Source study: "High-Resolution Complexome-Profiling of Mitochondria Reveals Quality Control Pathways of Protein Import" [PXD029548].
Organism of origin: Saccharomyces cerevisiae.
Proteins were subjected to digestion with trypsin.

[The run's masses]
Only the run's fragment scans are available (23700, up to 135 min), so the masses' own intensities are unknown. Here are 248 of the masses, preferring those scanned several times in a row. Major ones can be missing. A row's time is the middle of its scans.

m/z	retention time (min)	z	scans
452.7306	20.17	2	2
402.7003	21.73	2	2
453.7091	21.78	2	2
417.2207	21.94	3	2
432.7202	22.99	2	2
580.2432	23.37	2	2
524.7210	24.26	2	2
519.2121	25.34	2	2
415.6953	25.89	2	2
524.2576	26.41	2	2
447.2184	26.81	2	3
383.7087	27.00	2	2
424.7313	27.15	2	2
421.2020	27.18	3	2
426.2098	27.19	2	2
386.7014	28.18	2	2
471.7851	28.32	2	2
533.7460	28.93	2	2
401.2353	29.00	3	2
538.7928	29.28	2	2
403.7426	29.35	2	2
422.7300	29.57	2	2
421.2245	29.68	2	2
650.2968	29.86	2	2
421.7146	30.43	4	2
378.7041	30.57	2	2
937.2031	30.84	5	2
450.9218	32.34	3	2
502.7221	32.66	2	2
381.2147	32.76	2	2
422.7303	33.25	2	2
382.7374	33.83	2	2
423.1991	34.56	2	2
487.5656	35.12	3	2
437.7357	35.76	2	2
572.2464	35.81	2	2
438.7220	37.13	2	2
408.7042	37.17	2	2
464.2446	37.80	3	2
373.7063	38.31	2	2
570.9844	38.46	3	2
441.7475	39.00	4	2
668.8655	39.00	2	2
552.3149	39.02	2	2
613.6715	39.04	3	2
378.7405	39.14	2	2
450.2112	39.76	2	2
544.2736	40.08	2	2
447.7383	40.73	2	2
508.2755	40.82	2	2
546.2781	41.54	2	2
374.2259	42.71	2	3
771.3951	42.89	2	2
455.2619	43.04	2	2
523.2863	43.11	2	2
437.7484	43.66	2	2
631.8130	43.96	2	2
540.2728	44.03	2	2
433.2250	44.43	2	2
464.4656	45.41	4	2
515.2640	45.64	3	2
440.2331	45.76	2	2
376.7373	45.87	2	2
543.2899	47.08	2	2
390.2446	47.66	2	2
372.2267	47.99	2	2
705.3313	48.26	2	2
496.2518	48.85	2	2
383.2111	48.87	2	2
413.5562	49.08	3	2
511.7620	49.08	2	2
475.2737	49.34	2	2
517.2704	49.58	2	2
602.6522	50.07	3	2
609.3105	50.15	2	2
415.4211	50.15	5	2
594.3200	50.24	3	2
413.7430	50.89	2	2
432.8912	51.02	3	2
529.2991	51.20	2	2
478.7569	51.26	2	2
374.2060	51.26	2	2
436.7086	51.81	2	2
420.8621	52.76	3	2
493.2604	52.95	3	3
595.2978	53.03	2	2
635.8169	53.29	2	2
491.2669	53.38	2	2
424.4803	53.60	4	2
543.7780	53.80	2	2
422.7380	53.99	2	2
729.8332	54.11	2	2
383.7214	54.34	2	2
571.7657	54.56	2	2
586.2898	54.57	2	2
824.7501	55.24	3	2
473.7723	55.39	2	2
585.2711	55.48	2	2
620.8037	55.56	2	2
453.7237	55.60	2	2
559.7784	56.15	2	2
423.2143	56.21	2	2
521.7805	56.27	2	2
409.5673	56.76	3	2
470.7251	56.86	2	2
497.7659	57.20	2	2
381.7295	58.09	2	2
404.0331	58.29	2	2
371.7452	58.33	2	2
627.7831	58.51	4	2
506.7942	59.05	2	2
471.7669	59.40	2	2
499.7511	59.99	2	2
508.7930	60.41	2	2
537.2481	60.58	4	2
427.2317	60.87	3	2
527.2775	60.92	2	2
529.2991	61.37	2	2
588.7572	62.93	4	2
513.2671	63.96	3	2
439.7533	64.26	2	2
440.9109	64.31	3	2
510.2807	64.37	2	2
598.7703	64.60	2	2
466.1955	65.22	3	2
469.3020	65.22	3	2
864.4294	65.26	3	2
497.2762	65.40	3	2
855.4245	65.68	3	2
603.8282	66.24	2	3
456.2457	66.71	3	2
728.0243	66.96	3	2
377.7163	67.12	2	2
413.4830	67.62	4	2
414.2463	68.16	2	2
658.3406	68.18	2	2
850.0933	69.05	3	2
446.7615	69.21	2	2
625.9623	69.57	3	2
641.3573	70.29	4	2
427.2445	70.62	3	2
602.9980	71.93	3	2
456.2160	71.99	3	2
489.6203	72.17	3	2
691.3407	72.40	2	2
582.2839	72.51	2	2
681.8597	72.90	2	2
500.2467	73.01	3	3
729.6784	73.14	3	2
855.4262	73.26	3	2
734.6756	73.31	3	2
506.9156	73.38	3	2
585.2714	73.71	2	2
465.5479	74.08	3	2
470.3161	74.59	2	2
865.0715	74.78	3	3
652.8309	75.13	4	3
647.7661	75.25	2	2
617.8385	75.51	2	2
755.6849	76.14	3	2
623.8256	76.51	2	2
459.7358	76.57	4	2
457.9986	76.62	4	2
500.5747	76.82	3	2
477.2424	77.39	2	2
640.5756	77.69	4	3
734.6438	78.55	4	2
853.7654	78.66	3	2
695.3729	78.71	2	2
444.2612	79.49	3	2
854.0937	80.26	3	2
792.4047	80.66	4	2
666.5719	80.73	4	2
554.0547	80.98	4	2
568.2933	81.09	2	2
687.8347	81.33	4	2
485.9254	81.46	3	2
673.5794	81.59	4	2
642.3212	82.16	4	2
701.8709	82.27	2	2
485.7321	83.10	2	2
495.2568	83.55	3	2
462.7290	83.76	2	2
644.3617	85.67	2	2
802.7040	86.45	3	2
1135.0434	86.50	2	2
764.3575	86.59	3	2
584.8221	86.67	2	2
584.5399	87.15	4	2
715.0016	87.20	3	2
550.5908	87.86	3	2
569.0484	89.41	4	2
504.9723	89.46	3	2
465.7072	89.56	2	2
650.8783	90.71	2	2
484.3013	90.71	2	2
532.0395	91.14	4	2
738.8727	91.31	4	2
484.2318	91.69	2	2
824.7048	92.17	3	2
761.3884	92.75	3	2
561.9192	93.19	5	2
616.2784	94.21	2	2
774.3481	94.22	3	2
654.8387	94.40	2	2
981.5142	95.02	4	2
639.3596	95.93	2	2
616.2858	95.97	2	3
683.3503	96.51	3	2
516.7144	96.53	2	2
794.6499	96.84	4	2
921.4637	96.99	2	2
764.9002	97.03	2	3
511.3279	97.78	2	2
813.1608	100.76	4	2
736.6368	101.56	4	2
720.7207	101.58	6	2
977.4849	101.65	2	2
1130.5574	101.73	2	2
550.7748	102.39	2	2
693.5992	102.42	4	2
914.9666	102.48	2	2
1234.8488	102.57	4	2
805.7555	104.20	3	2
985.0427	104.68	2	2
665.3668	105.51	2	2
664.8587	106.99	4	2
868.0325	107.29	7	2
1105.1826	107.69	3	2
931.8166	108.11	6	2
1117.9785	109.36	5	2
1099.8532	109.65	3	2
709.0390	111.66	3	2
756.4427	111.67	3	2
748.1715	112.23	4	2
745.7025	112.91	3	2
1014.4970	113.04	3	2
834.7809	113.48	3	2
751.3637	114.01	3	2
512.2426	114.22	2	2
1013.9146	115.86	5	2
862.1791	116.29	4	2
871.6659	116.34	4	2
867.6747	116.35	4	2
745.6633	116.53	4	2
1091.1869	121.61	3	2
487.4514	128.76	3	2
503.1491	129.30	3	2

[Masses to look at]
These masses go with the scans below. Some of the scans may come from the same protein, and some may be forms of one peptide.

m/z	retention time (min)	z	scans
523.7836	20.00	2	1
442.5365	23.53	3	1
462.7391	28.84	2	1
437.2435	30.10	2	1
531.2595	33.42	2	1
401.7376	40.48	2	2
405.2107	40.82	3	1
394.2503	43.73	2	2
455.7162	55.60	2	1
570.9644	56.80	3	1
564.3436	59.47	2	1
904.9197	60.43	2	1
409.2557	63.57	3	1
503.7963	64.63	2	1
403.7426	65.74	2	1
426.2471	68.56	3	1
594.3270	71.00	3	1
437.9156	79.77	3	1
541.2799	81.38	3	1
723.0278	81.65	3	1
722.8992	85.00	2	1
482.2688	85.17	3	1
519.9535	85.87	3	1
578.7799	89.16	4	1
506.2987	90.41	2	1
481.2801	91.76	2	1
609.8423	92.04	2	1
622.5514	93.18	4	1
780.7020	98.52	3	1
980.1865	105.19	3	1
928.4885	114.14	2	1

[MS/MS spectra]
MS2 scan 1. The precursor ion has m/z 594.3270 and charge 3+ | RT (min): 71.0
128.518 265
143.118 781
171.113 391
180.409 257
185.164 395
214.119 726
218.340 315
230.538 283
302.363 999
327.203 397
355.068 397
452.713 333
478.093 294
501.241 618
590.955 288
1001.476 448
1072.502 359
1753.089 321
Suggested sequence: GIIVNVIAPHAETAM[+15.9949]TK, 0.90
Interpreted peaks: a2 = 143.12 | b2 = 171.11 | internal IVN = 327.20 | y8++ = 452.71 | y9++ = 501.24 | y9 = 1001.48 | y10 = 1072.50

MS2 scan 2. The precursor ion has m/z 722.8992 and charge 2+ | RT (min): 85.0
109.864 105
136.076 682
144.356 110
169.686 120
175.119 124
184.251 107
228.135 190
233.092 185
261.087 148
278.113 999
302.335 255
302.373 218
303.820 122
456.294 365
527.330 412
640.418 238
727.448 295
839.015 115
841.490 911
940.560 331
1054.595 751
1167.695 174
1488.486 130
Suggested sequence: YNINVNSIAPLAR, 0.99
Interpreted peaks: imm(Y) = 136.08 | y1 = 175.12 | internal NI = 228.14 | b2-NH3 = 261.09 | b2 = 278.11 | y4 = 456.29 | y5 = 527.33 | y6 = 640.42 | y7 = 727.45 | y8 = 841.49 | y9 = 940.56 | y10 = 1054.60 | y11 = 1167.70

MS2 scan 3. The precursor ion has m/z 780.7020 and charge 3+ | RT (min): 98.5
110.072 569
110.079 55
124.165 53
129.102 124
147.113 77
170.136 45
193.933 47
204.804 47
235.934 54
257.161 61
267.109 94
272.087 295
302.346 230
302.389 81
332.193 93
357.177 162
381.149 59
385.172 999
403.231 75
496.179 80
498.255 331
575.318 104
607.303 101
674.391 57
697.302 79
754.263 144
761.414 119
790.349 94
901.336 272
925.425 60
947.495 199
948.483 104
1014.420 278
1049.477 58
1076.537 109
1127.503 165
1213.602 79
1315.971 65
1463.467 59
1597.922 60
Suggested sequence: [+27.9949]-NTHDEEFLIHEWSVTAAGQK, 0.70; else NT[+27.9949]HDEEFLIHEWSVTAAGQK, 0.10; else another sequence or form, 0.20
Interpreted peaks (first sequence): imm(H) = 110.07 | y1-H2O = 129.10 | y1 = 147.11 | y2-H2O = 257.16 | internal HE = 267.11 | y3 = 332.19 | b3 = 381.15 | y4 = 403.23 | b4 = 496.18 | y6 = 575.32 | y11++ = 607.30 | y7 = 674.39 | b11++ = 697.30 | b6 = 754.26 | y8 = 761.41 | b12++ = 790.35 | b7 = 901.34 | y9 = 947.50 | b8 = 1014.42 | y10 = 1076.54 | b9 = 1127.50 | y11 = 1213.60

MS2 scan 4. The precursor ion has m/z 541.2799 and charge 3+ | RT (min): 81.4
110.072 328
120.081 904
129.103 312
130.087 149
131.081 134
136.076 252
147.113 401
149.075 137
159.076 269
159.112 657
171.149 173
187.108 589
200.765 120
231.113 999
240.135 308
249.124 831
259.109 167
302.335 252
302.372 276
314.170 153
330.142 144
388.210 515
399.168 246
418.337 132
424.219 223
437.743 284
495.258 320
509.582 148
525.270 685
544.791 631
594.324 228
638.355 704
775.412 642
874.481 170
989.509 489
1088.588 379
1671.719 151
Suggested sequence: EFASVVDVHLTGGYK, 0.99
Interpreted peaks: imm(H) = 110.07 | imm(F) = 120.08 | y1-H2O = 129.10 | y1-NH3 = 130.09 | internal AS-CO = 131.08 | imm(Y) = 136.08 | y1 = 147.11 | internal AS = 159.08 | internal SV-CO = 159.11 | internal SV = 187.11 | a2 = 249.12 | b2-H2O = 259.11 | internal VVD = 314.17 | b3-H2O = 330.14 | y7++ = 388.21 | y4 = 424.22 | y8++ = 437.74 | y9++ = 495.26 | y5 = 525.27 | y10++ = 544.79 | y11++ = 594.32 | y6 = 638.36 | y7 = 775.41 | y8 = 874.48 | y9 = 989.51

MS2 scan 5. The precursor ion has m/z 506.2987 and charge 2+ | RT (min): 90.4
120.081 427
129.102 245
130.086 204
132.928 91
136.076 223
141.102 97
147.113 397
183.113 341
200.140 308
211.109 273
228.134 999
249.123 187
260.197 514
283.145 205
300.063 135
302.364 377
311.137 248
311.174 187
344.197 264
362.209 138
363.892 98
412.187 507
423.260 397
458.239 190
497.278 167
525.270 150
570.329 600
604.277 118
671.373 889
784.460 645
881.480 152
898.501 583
Suggested sequence: INITFYIK, 0.99
Interpreted peaks: imm(F) = 120.08 | y1-H2O = 129.10 | y1-NH3 = 130.09 | imm(Y) = 136.08 | y1 = 147.11 | a2 = 200.14 | b2-NH3 = 211.11 | b2 = 228.13 | internal TF = 249.12 | y2 = 260.20 | internal FY-CO = 283.15 | internal FY = 311.14 | internal ITF-H2O = 344.20 | internal ITF = 362.21 | internal TFY = 412.19 | y3 = 423.26 | internal ITFY = 525.27 | y4 = 570.33 | y5 = 671.37 | y6 = 784.46 | y7-NH3 = 881.48 | y7 = 898.50

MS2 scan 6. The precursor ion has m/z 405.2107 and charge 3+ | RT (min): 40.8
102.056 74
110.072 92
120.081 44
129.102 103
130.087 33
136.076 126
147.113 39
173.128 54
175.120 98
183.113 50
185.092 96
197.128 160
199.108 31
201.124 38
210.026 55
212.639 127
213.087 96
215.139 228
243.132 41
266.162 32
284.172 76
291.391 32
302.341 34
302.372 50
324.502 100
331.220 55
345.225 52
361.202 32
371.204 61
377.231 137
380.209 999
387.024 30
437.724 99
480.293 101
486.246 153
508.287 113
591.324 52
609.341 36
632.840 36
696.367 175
Suggested sequence: ELPDPTTERR, 0.95
Interpreted peaks: a1 = 102.06 | y1 = 175.12 | internal PD-CO = 185.09 | internal PT = 199.11 | internal PD = 213.09 | a2 = 215.14 | b2 = 243.13 | y8+++ = 324.50 | y2 = 331.22 | y6-H2O++ = 371.20 | y6++ = 380.21 | y7++ = 437.72 | y8++ = 486.25

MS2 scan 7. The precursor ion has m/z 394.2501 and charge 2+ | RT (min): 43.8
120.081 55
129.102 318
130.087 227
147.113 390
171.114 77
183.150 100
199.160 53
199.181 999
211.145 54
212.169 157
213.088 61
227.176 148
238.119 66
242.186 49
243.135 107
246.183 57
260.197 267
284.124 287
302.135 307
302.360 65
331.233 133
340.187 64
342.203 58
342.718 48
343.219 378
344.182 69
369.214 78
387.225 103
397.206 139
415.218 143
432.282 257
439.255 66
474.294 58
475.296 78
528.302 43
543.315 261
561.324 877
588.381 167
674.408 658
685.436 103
Suggested sequence: IIETAIK, 0.99
Interpreted peaks: y1-H2O = 129.10 | y1-NH3 = 130.09 | y1 = 147.11 | a2 = 199.18 | b2 = 227.18 | y2-H2O = 242.19 | internal IE = 243.14 | y2 = 260.20 | internal ETA-H2O = 284.12 | internal ETA = 302.14 | y3 = 331.23 | internal IET = 344.18 | internal IETA = 415.22 | y4 = 432.28 | b4-H2O = 439.26 | b5 = 528.30 | y5-H2O = 543.32 | y5 = 561.32 | y6 = 674.41

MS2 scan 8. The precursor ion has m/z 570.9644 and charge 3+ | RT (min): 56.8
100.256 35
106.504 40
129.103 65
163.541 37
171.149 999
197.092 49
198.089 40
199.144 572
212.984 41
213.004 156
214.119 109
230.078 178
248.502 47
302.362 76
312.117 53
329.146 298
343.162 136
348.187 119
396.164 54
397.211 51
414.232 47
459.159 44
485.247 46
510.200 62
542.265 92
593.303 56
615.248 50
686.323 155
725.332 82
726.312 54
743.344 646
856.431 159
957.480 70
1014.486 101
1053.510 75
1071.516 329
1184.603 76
Suggested sequence: VVVNDLGGTLGGSGHNSK, 0.99
Interpreted peaks: y1-H2O = 129.10 | a2 = 171.15 | b2 = 199.14 | internal VN = 214.12 | internal ND = 230.08 | internal VND = 329.15 | internal NDL = 343.16 | y3 = 348.19 | internal SGHN = 396.16 | y4 = 485.25 | y5 = 542.27 | y7 = 686.32 | y8-H2O = 725.33 | y8-NH3 = 726.31 | y8 = 743.34 | y9 = 856.43 | y10 = 957.48 | y11 = 1014.49 | y12-H2O = 1053.51 | y12 = 1071.52 | y13 = 1184.60

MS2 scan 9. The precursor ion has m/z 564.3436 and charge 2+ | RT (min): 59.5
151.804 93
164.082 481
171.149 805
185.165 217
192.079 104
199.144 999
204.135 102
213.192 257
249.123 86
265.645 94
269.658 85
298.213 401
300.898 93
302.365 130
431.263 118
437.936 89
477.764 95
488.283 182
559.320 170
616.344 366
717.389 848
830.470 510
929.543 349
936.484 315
Suggested sequence: VVVITGAGGGLGK, 0.99
Interpreted peaks: a2 = 171.15 | b2 = 199.14 | y2 = 204.14 | b3 = 298.21 | y5 = 431.26 | y6 = 488.28 | y7 = 559.32 | y8 = 616.34 | y9 = 717.39 | y10 = 830.47 | y11 = 929.54

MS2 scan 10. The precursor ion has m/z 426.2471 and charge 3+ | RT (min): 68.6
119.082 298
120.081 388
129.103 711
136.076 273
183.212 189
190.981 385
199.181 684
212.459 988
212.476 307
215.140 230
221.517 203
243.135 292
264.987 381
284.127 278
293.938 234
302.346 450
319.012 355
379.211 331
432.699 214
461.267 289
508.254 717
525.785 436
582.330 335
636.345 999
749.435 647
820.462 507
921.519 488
Compared with scan 7, the neutral mass is about 489.23 Da heavier. Moved by the same mass: scan 7's y1 to 636.35 (y5 here), y2 to 749.44 (y6 here), y4 to 921.52 (y8 here).
Suggested sequence: IIETAIKEFGR, 0.99
Interpreted peaks: imm(F) = 120.08 | a2 = 199.18 | internal IE-CO = 215.14 | internal IE = 243.14 | y3 = 379.21 | y8++ = 461.27 | y4 = 508.25 | y9++ = 525.79 | y10++ = 582.33 | y5 = 636.35 | y6 = 749.44 | y8 = 921.52

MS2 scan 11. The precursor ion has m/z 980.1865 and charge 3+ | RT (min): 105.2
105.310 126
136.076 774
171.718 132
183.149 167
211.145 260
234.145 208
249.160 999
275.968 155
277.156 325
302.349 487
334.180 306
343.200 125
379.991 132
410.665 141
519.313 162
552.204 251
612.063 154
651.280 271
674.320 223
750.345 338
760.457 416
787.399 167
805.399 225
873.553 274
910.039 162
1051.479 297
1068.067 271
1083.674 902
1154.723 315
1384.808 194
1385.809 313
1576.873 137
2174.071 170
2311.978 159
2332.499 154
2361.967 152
Suggested sequence: LYGEGTAIPDSHDVVTEAPLIIQTAISK, 0.90
Interpreted peaks: imm(Y) = 136.08 | internal IP-CO = 183.15 | internal IP = 211.15 | y2 = 234.15 | a2 = 249.16 | b2 = 277.16 | b3 = 334.18 | internal IQT = 343.20 | y5 = 519.31 | internal PDSHD = 552.20 | b7-H2O = 674.32 | y7 = 760.46 | b8-H2O = 787.40 | b8 = 805.40 | y8 = 873.55 | y10 = 1083.67 | y11 = 1154.72 | y13 = 1384.81 | y13 isotope = 1385.81

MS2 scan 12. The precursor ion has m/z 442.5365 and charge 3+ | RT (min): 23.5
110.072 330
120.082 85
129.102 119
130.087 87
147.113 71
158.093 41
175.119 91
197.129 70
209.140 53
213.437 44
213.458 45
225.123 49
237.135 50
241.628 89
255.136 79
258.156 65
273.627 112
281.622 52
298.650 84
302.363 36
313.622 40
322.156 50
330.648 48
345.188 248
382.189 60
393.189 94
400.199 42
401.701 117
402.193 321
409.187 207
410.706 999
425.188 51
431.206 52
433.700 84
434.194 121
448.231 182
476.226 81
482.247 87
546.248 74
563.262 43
Suggested sequence: HVYHSSM[+15.9949]SSFK, 0.90
Interpreted peaks: imm(H) = 110.07 | imm(F) = 120.08 | y1-H2O = 129.10 | y1-NH3 = 130.09 | y1 = 147.11 | a2 = 209.14 | b2 = 237.14 | b3-H2O = 382.19 | b3 = 400.20

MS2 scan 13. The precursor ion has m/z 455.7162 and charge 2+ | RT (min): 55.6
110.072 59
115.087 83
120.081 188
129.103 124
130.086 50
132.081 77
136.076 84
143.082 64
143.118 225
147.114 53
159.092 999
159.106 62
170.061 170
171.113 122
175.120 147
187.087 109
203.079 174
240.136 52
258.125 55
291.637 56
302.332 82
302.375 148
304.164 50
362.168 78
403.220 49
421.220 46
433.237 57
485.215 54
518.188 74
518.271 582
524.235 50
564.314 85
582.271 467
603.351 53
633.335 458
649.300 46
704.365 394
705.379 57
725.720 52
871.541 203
Suggested sequence: AAWPYM[+15.9949]R, 0.90
Interpreted peaks: a2 = 115.09 | imm(Y) = 136.08 | b2 = 143.08 | imm(W) = 159.09 | y1 = 175.12 | y4++ = 291.64 | y3-CH4SO = 421.22 | y3 = 485.22 | y4-CH4SO = 518.27 | y4 = 582.27

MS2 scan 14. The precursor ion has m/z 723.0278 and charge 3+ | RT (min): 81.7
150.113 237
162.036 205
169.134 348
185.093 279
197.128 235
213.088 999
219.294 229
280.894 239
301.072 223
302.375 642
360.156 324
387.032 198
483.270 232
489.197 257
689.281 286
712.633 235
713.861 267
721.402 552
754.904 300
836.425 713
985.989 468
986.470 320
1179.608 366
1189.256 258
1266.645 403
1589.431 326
Suggested sequence: VPDFEAEISTNKDQAALYR, 0.90
Interpreted peaks: a2 = 169.13 | b2 = 197.13 | internal PDF = 360.16 | internal PDFE = 489.20 | internal PDFEAE = 689.28 | y6 = 721.40 | y13++ = 754.90 | y7 = 836.43 | y17++ = 985.99 | y10 = 1179.61 | y11 = 1266.65

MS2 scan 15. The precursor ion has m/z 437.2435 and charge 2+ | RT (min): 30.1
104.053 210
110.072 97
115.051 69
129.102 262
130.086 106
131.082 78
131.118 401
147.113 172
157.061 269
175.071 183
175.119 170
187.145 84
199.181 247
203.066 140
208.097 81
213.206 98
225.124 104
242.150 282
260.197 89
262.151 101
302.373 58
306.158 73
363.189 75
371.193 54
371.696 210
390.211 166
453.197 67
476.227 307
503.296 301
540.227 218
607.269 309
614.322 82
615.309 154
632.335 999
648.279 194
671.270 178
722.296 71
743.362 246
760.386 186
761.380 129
Suggested sequence: LQEIQSR, 0.99
Interpreted peaks: y1 = 175.12 | b2-NH3 = 225.12 | b2 = 242.15 | y2 = 262.15 | b3 = 371.19 | y6-H2O++ = 371.70 | y3 = 390.21 | y4 = 503.30 | y5-H2O = 614.32 | y5-NH3 = 615.31 | y5 = 632.34 | y6-NH3 = 743.36 | y6 = 760.39

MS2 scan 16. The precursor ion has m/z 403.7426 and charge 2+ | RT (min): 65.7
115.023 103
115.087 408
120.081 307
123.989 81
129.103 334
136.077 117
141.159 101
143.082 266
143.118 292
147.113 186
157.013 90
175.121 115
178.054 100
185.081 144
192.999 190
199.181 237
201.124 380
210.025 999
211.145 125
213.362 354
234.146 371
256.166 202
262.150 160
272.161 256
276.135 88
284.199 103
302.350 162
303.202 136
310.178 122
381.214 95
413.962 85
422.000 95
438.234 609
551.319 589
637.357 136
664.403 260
Suggested sequence: AAILGFSK, 0.99
Interpreted peaks: a2 = 115.09 | imm(F) = 120.08 | y1-H2O = 129.10 | b2 = 143.08 | y1 = 147.11 | y2 = 234.15 | b3 = 256.17 | internal ILG = 284.20 | y3 = 381.21 | y4 = 438.23 | y5 = 551.32 | y6 = 664.40

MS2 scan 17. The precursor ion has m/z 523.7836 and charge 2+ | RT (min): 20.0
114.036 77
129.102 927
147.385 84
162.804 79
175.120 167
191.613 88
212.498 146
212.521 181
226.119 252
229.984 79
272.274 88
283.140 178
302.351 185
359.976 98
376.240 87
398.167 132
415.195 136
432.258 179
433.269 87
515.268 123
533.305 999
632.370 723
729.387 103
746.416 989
Suggested sequence: GDKNVTGTVR, 0.99
Interpreted peaks: y1 = 175.12 | b3-H2O = 283.14 | b4-NH3 = 398.17 | b4 = 415.20 | y4 = 432.26 | prec-NH3++ = 515.27 | y5 = 533.31 | y6 = 632.37 | y7-NH3 = 729.39 | y7 = 746.42

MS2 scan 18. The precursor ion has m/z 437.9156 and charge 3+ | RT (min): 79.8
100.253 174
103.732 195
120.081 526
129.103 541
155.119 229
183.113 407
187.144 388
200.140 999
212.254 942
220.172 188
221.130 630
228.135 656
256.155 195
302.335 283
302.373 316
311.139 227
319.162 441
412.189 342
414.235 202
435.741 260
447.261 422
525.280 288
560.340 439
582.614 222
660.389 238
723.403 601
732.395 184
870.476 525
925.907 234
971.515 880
Relative to scan 5, the neutral mass is about 300.14 Da heavier. Shared peaks include that scan's b2. Moved by the same mass: that scan's y1 to 447.26 (y4 here), y2 to 560.34 (y5 here), y3 to 723.40 (y6 here), y4 to 870.48 (y7 here), y5 to 971.52 (y8 here).
Suggested sequence: INITFYIKGDK, 0.99
Interpreted peaks: imm(F) = 120.08 | y1-H2O = 129.10 | a2 = 200.14 | b2 = 228.14 | internal FY = 311.14 | y3 = 319.16 | internal TFY = 412.19 | internal IKGD = 414.24 | y7++ = 435.74 | y4 = 447.26 | y5 = 560.34 | y6 = 723.40 | y7 = 870.48 | y8 = 971.52

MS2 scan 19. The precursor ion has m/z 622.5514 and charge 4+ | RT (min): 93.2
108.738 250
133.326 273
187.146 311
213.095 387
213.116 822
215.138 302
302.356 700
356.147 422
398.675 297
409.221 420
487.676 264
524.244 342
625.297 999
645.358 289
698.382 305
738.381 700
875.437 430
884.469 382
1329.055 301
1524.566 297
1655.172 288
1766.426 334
Suggested sequence: ETIEPEEIKENWNHITDFSR, 0.90
Interpreted peaks: internal EPE = 356.15 | y3 = 409.22 | y4 = 524.24 | y5 = 625.30 | y6 = 738.38 | y7 = 875.44

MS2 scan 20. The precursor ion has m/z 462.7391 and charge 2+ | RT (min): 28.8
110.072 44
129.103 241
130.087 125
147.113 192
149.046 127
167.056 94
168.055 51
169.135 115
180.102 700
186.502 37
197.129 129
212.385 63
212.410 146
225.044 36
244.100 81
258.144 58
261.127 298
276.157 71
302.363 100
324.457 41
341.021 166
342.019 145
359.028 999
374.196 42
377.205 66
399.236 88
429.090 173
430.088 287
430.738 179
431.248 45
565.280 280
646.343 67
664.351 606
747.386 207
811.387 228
Suggested sequence: LM[+15.9949]VTSTEK, 0.99
Interpreted peaks: y1-H2O = 129.10 | y1-NH3 = 130.09 | y1 = 147.11 | b2-CH4SO = 197.13 | y2-H2O = 258.14 | b2 = 261.13 | y2 = 276.16 | y3 = 377.21 | prec-CH4SO++ = 430.74 | y5 = 565.28 | y6-H2O = 646.34 | y6 = 664.35 | y7-CH4SO = 747.39 | y7 = 811.39

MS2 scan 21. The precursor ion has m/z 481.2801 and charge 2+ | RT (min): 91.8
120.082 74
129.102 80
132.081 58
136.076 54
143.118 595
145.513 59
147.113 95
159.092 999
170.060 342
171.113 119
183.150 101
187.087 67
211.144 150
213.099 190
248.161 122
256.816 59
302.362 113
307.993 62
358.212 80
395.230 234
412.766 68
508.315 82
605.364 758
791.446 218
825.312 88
Suggested sequence: AVWPIFTK, 0.99
Interpreted peaks: imm(F) = 120.08 | y1-H2O = 129.10 | a2 = 143.12 | y1 = 147.11 | imm(W) = 159.09 | b2 = 171.11 | internal PI-CO = 183.15 | internal PI = 211.14 | y2 = 248.16 | internal PIF = 358.21 | y3 = 395.23 | y4 = 508.32 | y5 = 605.36 | y6 = 791.45

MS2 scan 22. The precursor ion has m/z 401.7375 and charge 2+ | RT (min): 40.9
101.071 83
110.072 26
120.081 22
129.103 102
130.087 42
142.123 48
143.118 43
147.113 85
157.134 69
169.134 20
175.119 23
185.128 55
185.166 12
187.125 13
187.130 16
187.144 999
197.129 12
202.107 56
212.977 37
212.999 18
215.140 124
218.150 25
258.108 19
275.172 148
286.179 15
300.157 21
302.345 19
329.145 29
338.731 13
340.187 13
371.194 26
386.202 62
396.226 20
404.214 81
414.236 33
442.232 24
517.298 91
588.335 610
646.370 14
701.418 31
Suggested sequence: TIALEGAK, 0.99
Interpreted peaks: y1-H2O = 129.10 | y1-NH3 = 130.09 | y1 = 147.11 | internal IA-CO = 157.13 | internal IA = 185.13 | a2 = 187.14 | b2-H2O = 197.13 | b2 = 215.14 | y2 = 218.15 | internal EGA = 258.11 | y3 = 275.17 | b3 = 286.18 | internal LEG = 300.16 | internal ALEG = 371.19 | y4-H2O = 386.20 | y4 = 404.21 | y5 = 517.30 | y6 = 588.34 | y7 = 701.42

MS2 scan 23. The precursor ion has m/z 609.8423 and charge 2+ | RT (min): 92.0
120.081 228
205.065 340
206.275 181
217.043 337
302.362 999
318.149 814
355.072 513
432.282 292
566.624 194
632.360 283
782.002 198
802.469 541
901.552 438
Suggested sequence: M[+15.9949]GLVGLAETLAK, 0.90
Interpreted peaks: b2 = 205.07 | b3 = 318.15 | y4 = 432.28 | y6 = 632.36 | y8 = 802.47

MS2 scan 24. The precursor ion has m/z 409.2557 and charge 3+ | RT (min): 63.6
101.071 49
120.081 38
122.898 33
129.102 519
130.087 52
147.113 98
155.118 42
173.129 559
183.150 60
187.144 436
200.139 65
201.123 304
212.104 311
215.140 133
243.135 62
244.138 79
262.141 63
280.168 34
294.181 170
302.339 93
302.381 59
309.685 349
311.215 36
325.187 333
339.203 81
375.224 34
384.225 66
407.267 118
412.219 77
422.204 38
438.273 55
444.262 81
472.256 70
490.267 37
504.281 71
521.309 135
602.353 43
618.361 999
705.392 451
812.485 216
Suggested sequence: TLAKPLQVLDK, 0.99
Interpreted peaks: imm(Q) = 101.07 | y1-H2O = 129.10 | y1-NH3 = 130.09 | y1 = 147.11 | a2 = 187.14 | b2 = 215.14 | y2 = 262.14 | y3 = 375.22 | y5 = 602.35 | y7 = 812.49

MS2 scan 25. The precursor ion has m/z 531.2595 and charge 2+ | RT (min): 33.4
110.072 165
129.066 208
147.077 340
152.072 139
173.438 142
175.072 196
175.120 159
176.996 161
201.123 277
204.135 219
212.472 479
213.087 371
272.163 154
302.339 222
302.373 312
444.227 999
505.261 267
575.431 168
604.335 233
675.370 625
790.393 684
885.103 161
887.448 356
Suggested sequence: SSPDAVDSVGK, 0.99
Interpreted peaks: a2 = 147.08 | b2 = 175.07 | y2 = 204.14 | internal PD = 213.09 | y9++ = 444.23 | y5 = 505.26 | y6 = 604.34 | y7 = 675.37 | y8 = 790.39 | y9 = 887.45

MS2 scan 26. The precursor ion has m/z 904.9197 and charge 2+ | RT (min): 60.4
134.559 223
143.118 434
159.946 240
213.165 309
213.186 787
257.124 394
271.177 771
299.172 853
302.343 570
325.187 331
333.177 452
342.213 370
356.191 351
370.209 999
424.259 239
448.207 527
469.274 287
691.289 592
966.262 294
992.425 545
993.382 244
Suggested sequence: AGGIAVANYDSVNEN[+0.9840]GEK, 0.90
Interpreted peaks: a4 = 271.18 | b4 = 299.17 | y3 = 333.18 | a5 = 342.21 | internal AVAN = 356.19 | b5 = 370.21 | y4 = 448.21 | b6 = 469.27 | y6 = 691.29 | y9 = 992.43

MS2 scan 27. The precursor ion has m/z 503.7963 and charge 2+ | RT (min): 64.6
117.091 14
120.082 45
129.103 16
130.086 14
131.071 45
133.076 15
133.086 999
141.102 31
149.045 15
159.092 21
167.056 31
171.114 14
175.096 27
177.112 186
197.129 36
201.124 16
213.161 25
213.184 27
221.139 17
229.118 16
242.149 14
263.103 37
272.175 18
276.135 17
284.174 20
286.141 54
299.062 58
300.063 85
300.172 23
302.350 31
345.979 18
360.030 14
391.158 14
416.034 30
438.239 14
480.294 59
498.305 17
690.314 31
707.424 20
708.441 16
Suggested sequence: IWNIPVHK, 0.90
Interpreted peaks: y1-H2O = 129.10 | y1-NH3 = 130.09 | imm(W) = 159.09 | a2 = 272.18 | y2 = 284.17 | b2 = 300.17 | y4 = 480.29 | y6 = 707.42

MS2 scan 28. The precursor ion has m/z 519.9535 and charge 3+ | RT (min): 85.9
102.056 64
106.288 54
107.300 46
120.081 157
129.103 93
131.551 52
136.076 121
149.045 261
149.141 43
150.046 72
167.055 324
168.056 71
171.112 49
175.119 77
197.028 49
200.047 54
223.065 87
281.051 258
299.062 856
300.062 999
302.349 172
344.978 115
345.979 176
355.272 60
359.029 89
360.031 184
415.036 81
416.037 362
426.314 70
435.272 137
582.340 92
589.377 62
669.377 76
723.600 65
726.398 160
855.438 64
Suggested sequence: KLIAYNEGSFFIR, 0.99
Interpreted peaks: imm(E) = 102.06 | imm(F) = 120.08 | imm(Y) = 136.08 | y1 = 175.12 | b3 = 355.27 | b4 = 426.31 | y3 = 435.27 | y4 = 582.34 | b5 = 589.38 | y5 = 669.38 | y6 = 726.40 | y7 = 855.44

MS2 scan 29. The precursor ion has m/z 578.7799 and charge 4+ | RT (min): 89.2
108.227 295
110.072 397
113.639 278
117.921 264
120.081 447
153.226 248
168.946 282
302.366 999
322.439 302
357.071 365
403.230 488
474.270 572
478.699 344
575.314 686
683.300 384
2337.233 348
Suggested sequence: NTHDEEFLIHEWSVTAAGQK, 0.60; else another sequence or form, 0.40
Interpreted peaks: imm(H) = 110.07 | imm(F) = 120.08 | y4 = 403.23 | y5 = 474.27 | y6 = 575.31 | b11++ = 683.30

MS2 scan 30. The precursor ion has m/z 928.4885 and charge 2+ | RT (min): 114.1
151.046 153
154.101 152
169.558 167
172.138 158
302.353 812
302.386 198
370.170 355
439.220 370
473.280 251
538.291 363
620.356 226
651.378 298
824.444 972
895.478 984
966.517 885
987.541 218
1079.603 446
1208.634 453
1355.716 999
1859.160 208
Suggested sequence: VSNSIFELAAGFFGQLR, 0.99
Interpreted peaks: b4-H2O = 370.17 | y4 = 473.28 | y5 = 620.36 | y7 = 824.44 | y8 = 895.48 | y9 = 966.52 | y10 = 1079.60 | y11 = 1208.63 | y12 = 1355.72

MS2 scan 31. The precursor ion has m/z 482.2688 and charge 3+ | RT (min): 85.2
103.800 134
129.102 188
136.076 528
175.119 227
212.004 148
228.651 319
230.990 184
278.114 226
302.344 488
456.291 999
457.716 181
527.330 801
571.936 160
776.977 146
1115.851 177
The same neutral mass as scan 2, in a different charge state and at about the same time. The peaks in common include scan 2's b2, y1, y4 and y5.
Suggested sequence: YNINVNSIAPLAR, 0.90
Interpreted peaks: imm(Y) = 136.08 | y1 = 175.12 | y4++ = 228.65 | b2 = 278.11 | y4 = 456.29 | y5 = 527.33

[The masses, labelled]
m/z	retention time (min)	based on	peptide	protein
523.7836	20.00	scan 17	GDKNVTGTVR	COA1
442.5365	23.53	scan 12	HVYHSSM[+15.9949]SSFK	ARE2
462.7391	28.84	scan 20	LM[+15.9949]VTSTEK	MCT1
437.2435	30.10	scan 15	LQEIQSR	MRPL20 (or a close relative)
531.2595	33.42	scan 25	SSPDAVDSVGK	ARE2
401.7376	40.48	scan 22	TIALEGAK	FOX2
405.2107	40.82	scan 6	ELPDPTTERR	COA1
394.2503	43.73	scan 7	IIETAIK	FOX2
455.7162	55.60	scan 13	AAWPYM[+15.9949]R	FOX2
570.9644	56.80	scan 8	VVVNDLGGTLGGSGHNSK	FOX2
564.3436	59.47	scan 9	VVVITGAGGGLGK	FOX2
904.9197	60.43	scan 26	AGGIAVANYDSVNEN[+0.9840]GEK	FOX2
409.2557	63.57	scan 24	TLAKPLQVLDK	FOX2
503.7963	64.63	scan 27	IWNIPVHK	ARE2
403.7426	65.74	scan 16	AAILGFSK	FOX2
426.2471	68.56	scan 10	IIETAIKEFGR	FOX2
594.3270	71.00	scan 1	GIIVNVIAPHAETAM[+15.9949]TK	FOX2
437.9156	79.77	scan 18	INITFYIKGDK	COA1
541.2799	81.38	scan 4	EFASVVDVHLTGGYK	FOX2
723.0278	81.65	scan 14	VPDFEAEISTNKDQAALYR	FOX2
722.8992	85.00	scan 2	YNINVNSIAPLAR	FOX2
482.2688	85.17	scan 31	YNINVNSIAPLAR	FOX2
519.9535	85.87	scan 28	KLIAYNEGSFFIR	FOX2
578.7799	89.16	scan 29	NTHDEEFLIHEWSVTAAGQK (uncertain)	COA1, if the peptide is right
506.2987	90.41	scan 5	INITFYIK	COA1
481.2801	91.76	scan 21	AVWPIFTK	FOX2
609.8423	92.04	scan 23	M[+15.9949]GLVGLAETLAK	FOX2
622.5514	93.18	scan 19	ETIEPEEIKENWNHITDFSR	FOX2
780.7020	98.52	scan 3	[+27.9949]-NTHDEEFLIHEWSVTAAGQK (site uncertain)	COA1
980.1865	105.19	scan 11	LYGEGTAIPDSHDVVTEAPLIIQTAISK	FOX2
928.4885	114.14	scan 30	VSNSIFELAAGFFGQLR	FOX2

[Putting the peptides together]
- Scans 1, 2, 4, 7, 8, 9, 10, 11, 13, 14, 16, 19, 21, 22, 23, 24, 26, 28, 30 and 31: 19 peptides of Peroxisomal hydratase-dehydrogenase-epimerase (FOX2, Q02207). These scans cover residues 11-23, 36-53, 65-93, 116-130, 134-140, 170-181, 186-198, 233-249, 367-394, 438-445, 474-489, 491-507, 572-591, 709-719, 739-751 and 781-799 of its 900 residues.
- Scans 3, 5, 6, 17 and 18: 5 peptides of Cytochrome c oxidase assembly factor 1 (COA1, P40452). These scans cover residues 62-71, 143-160 and 166-185 of its 197 residues. Scan 29 may belong here too.
- Scans 12, 25 and 27: 3 peptides of Sterol O-acyltransferase 2 (ARE2, P53629). These scans cover residues 175-185, 539-546 and 551-561 of its 642 residues.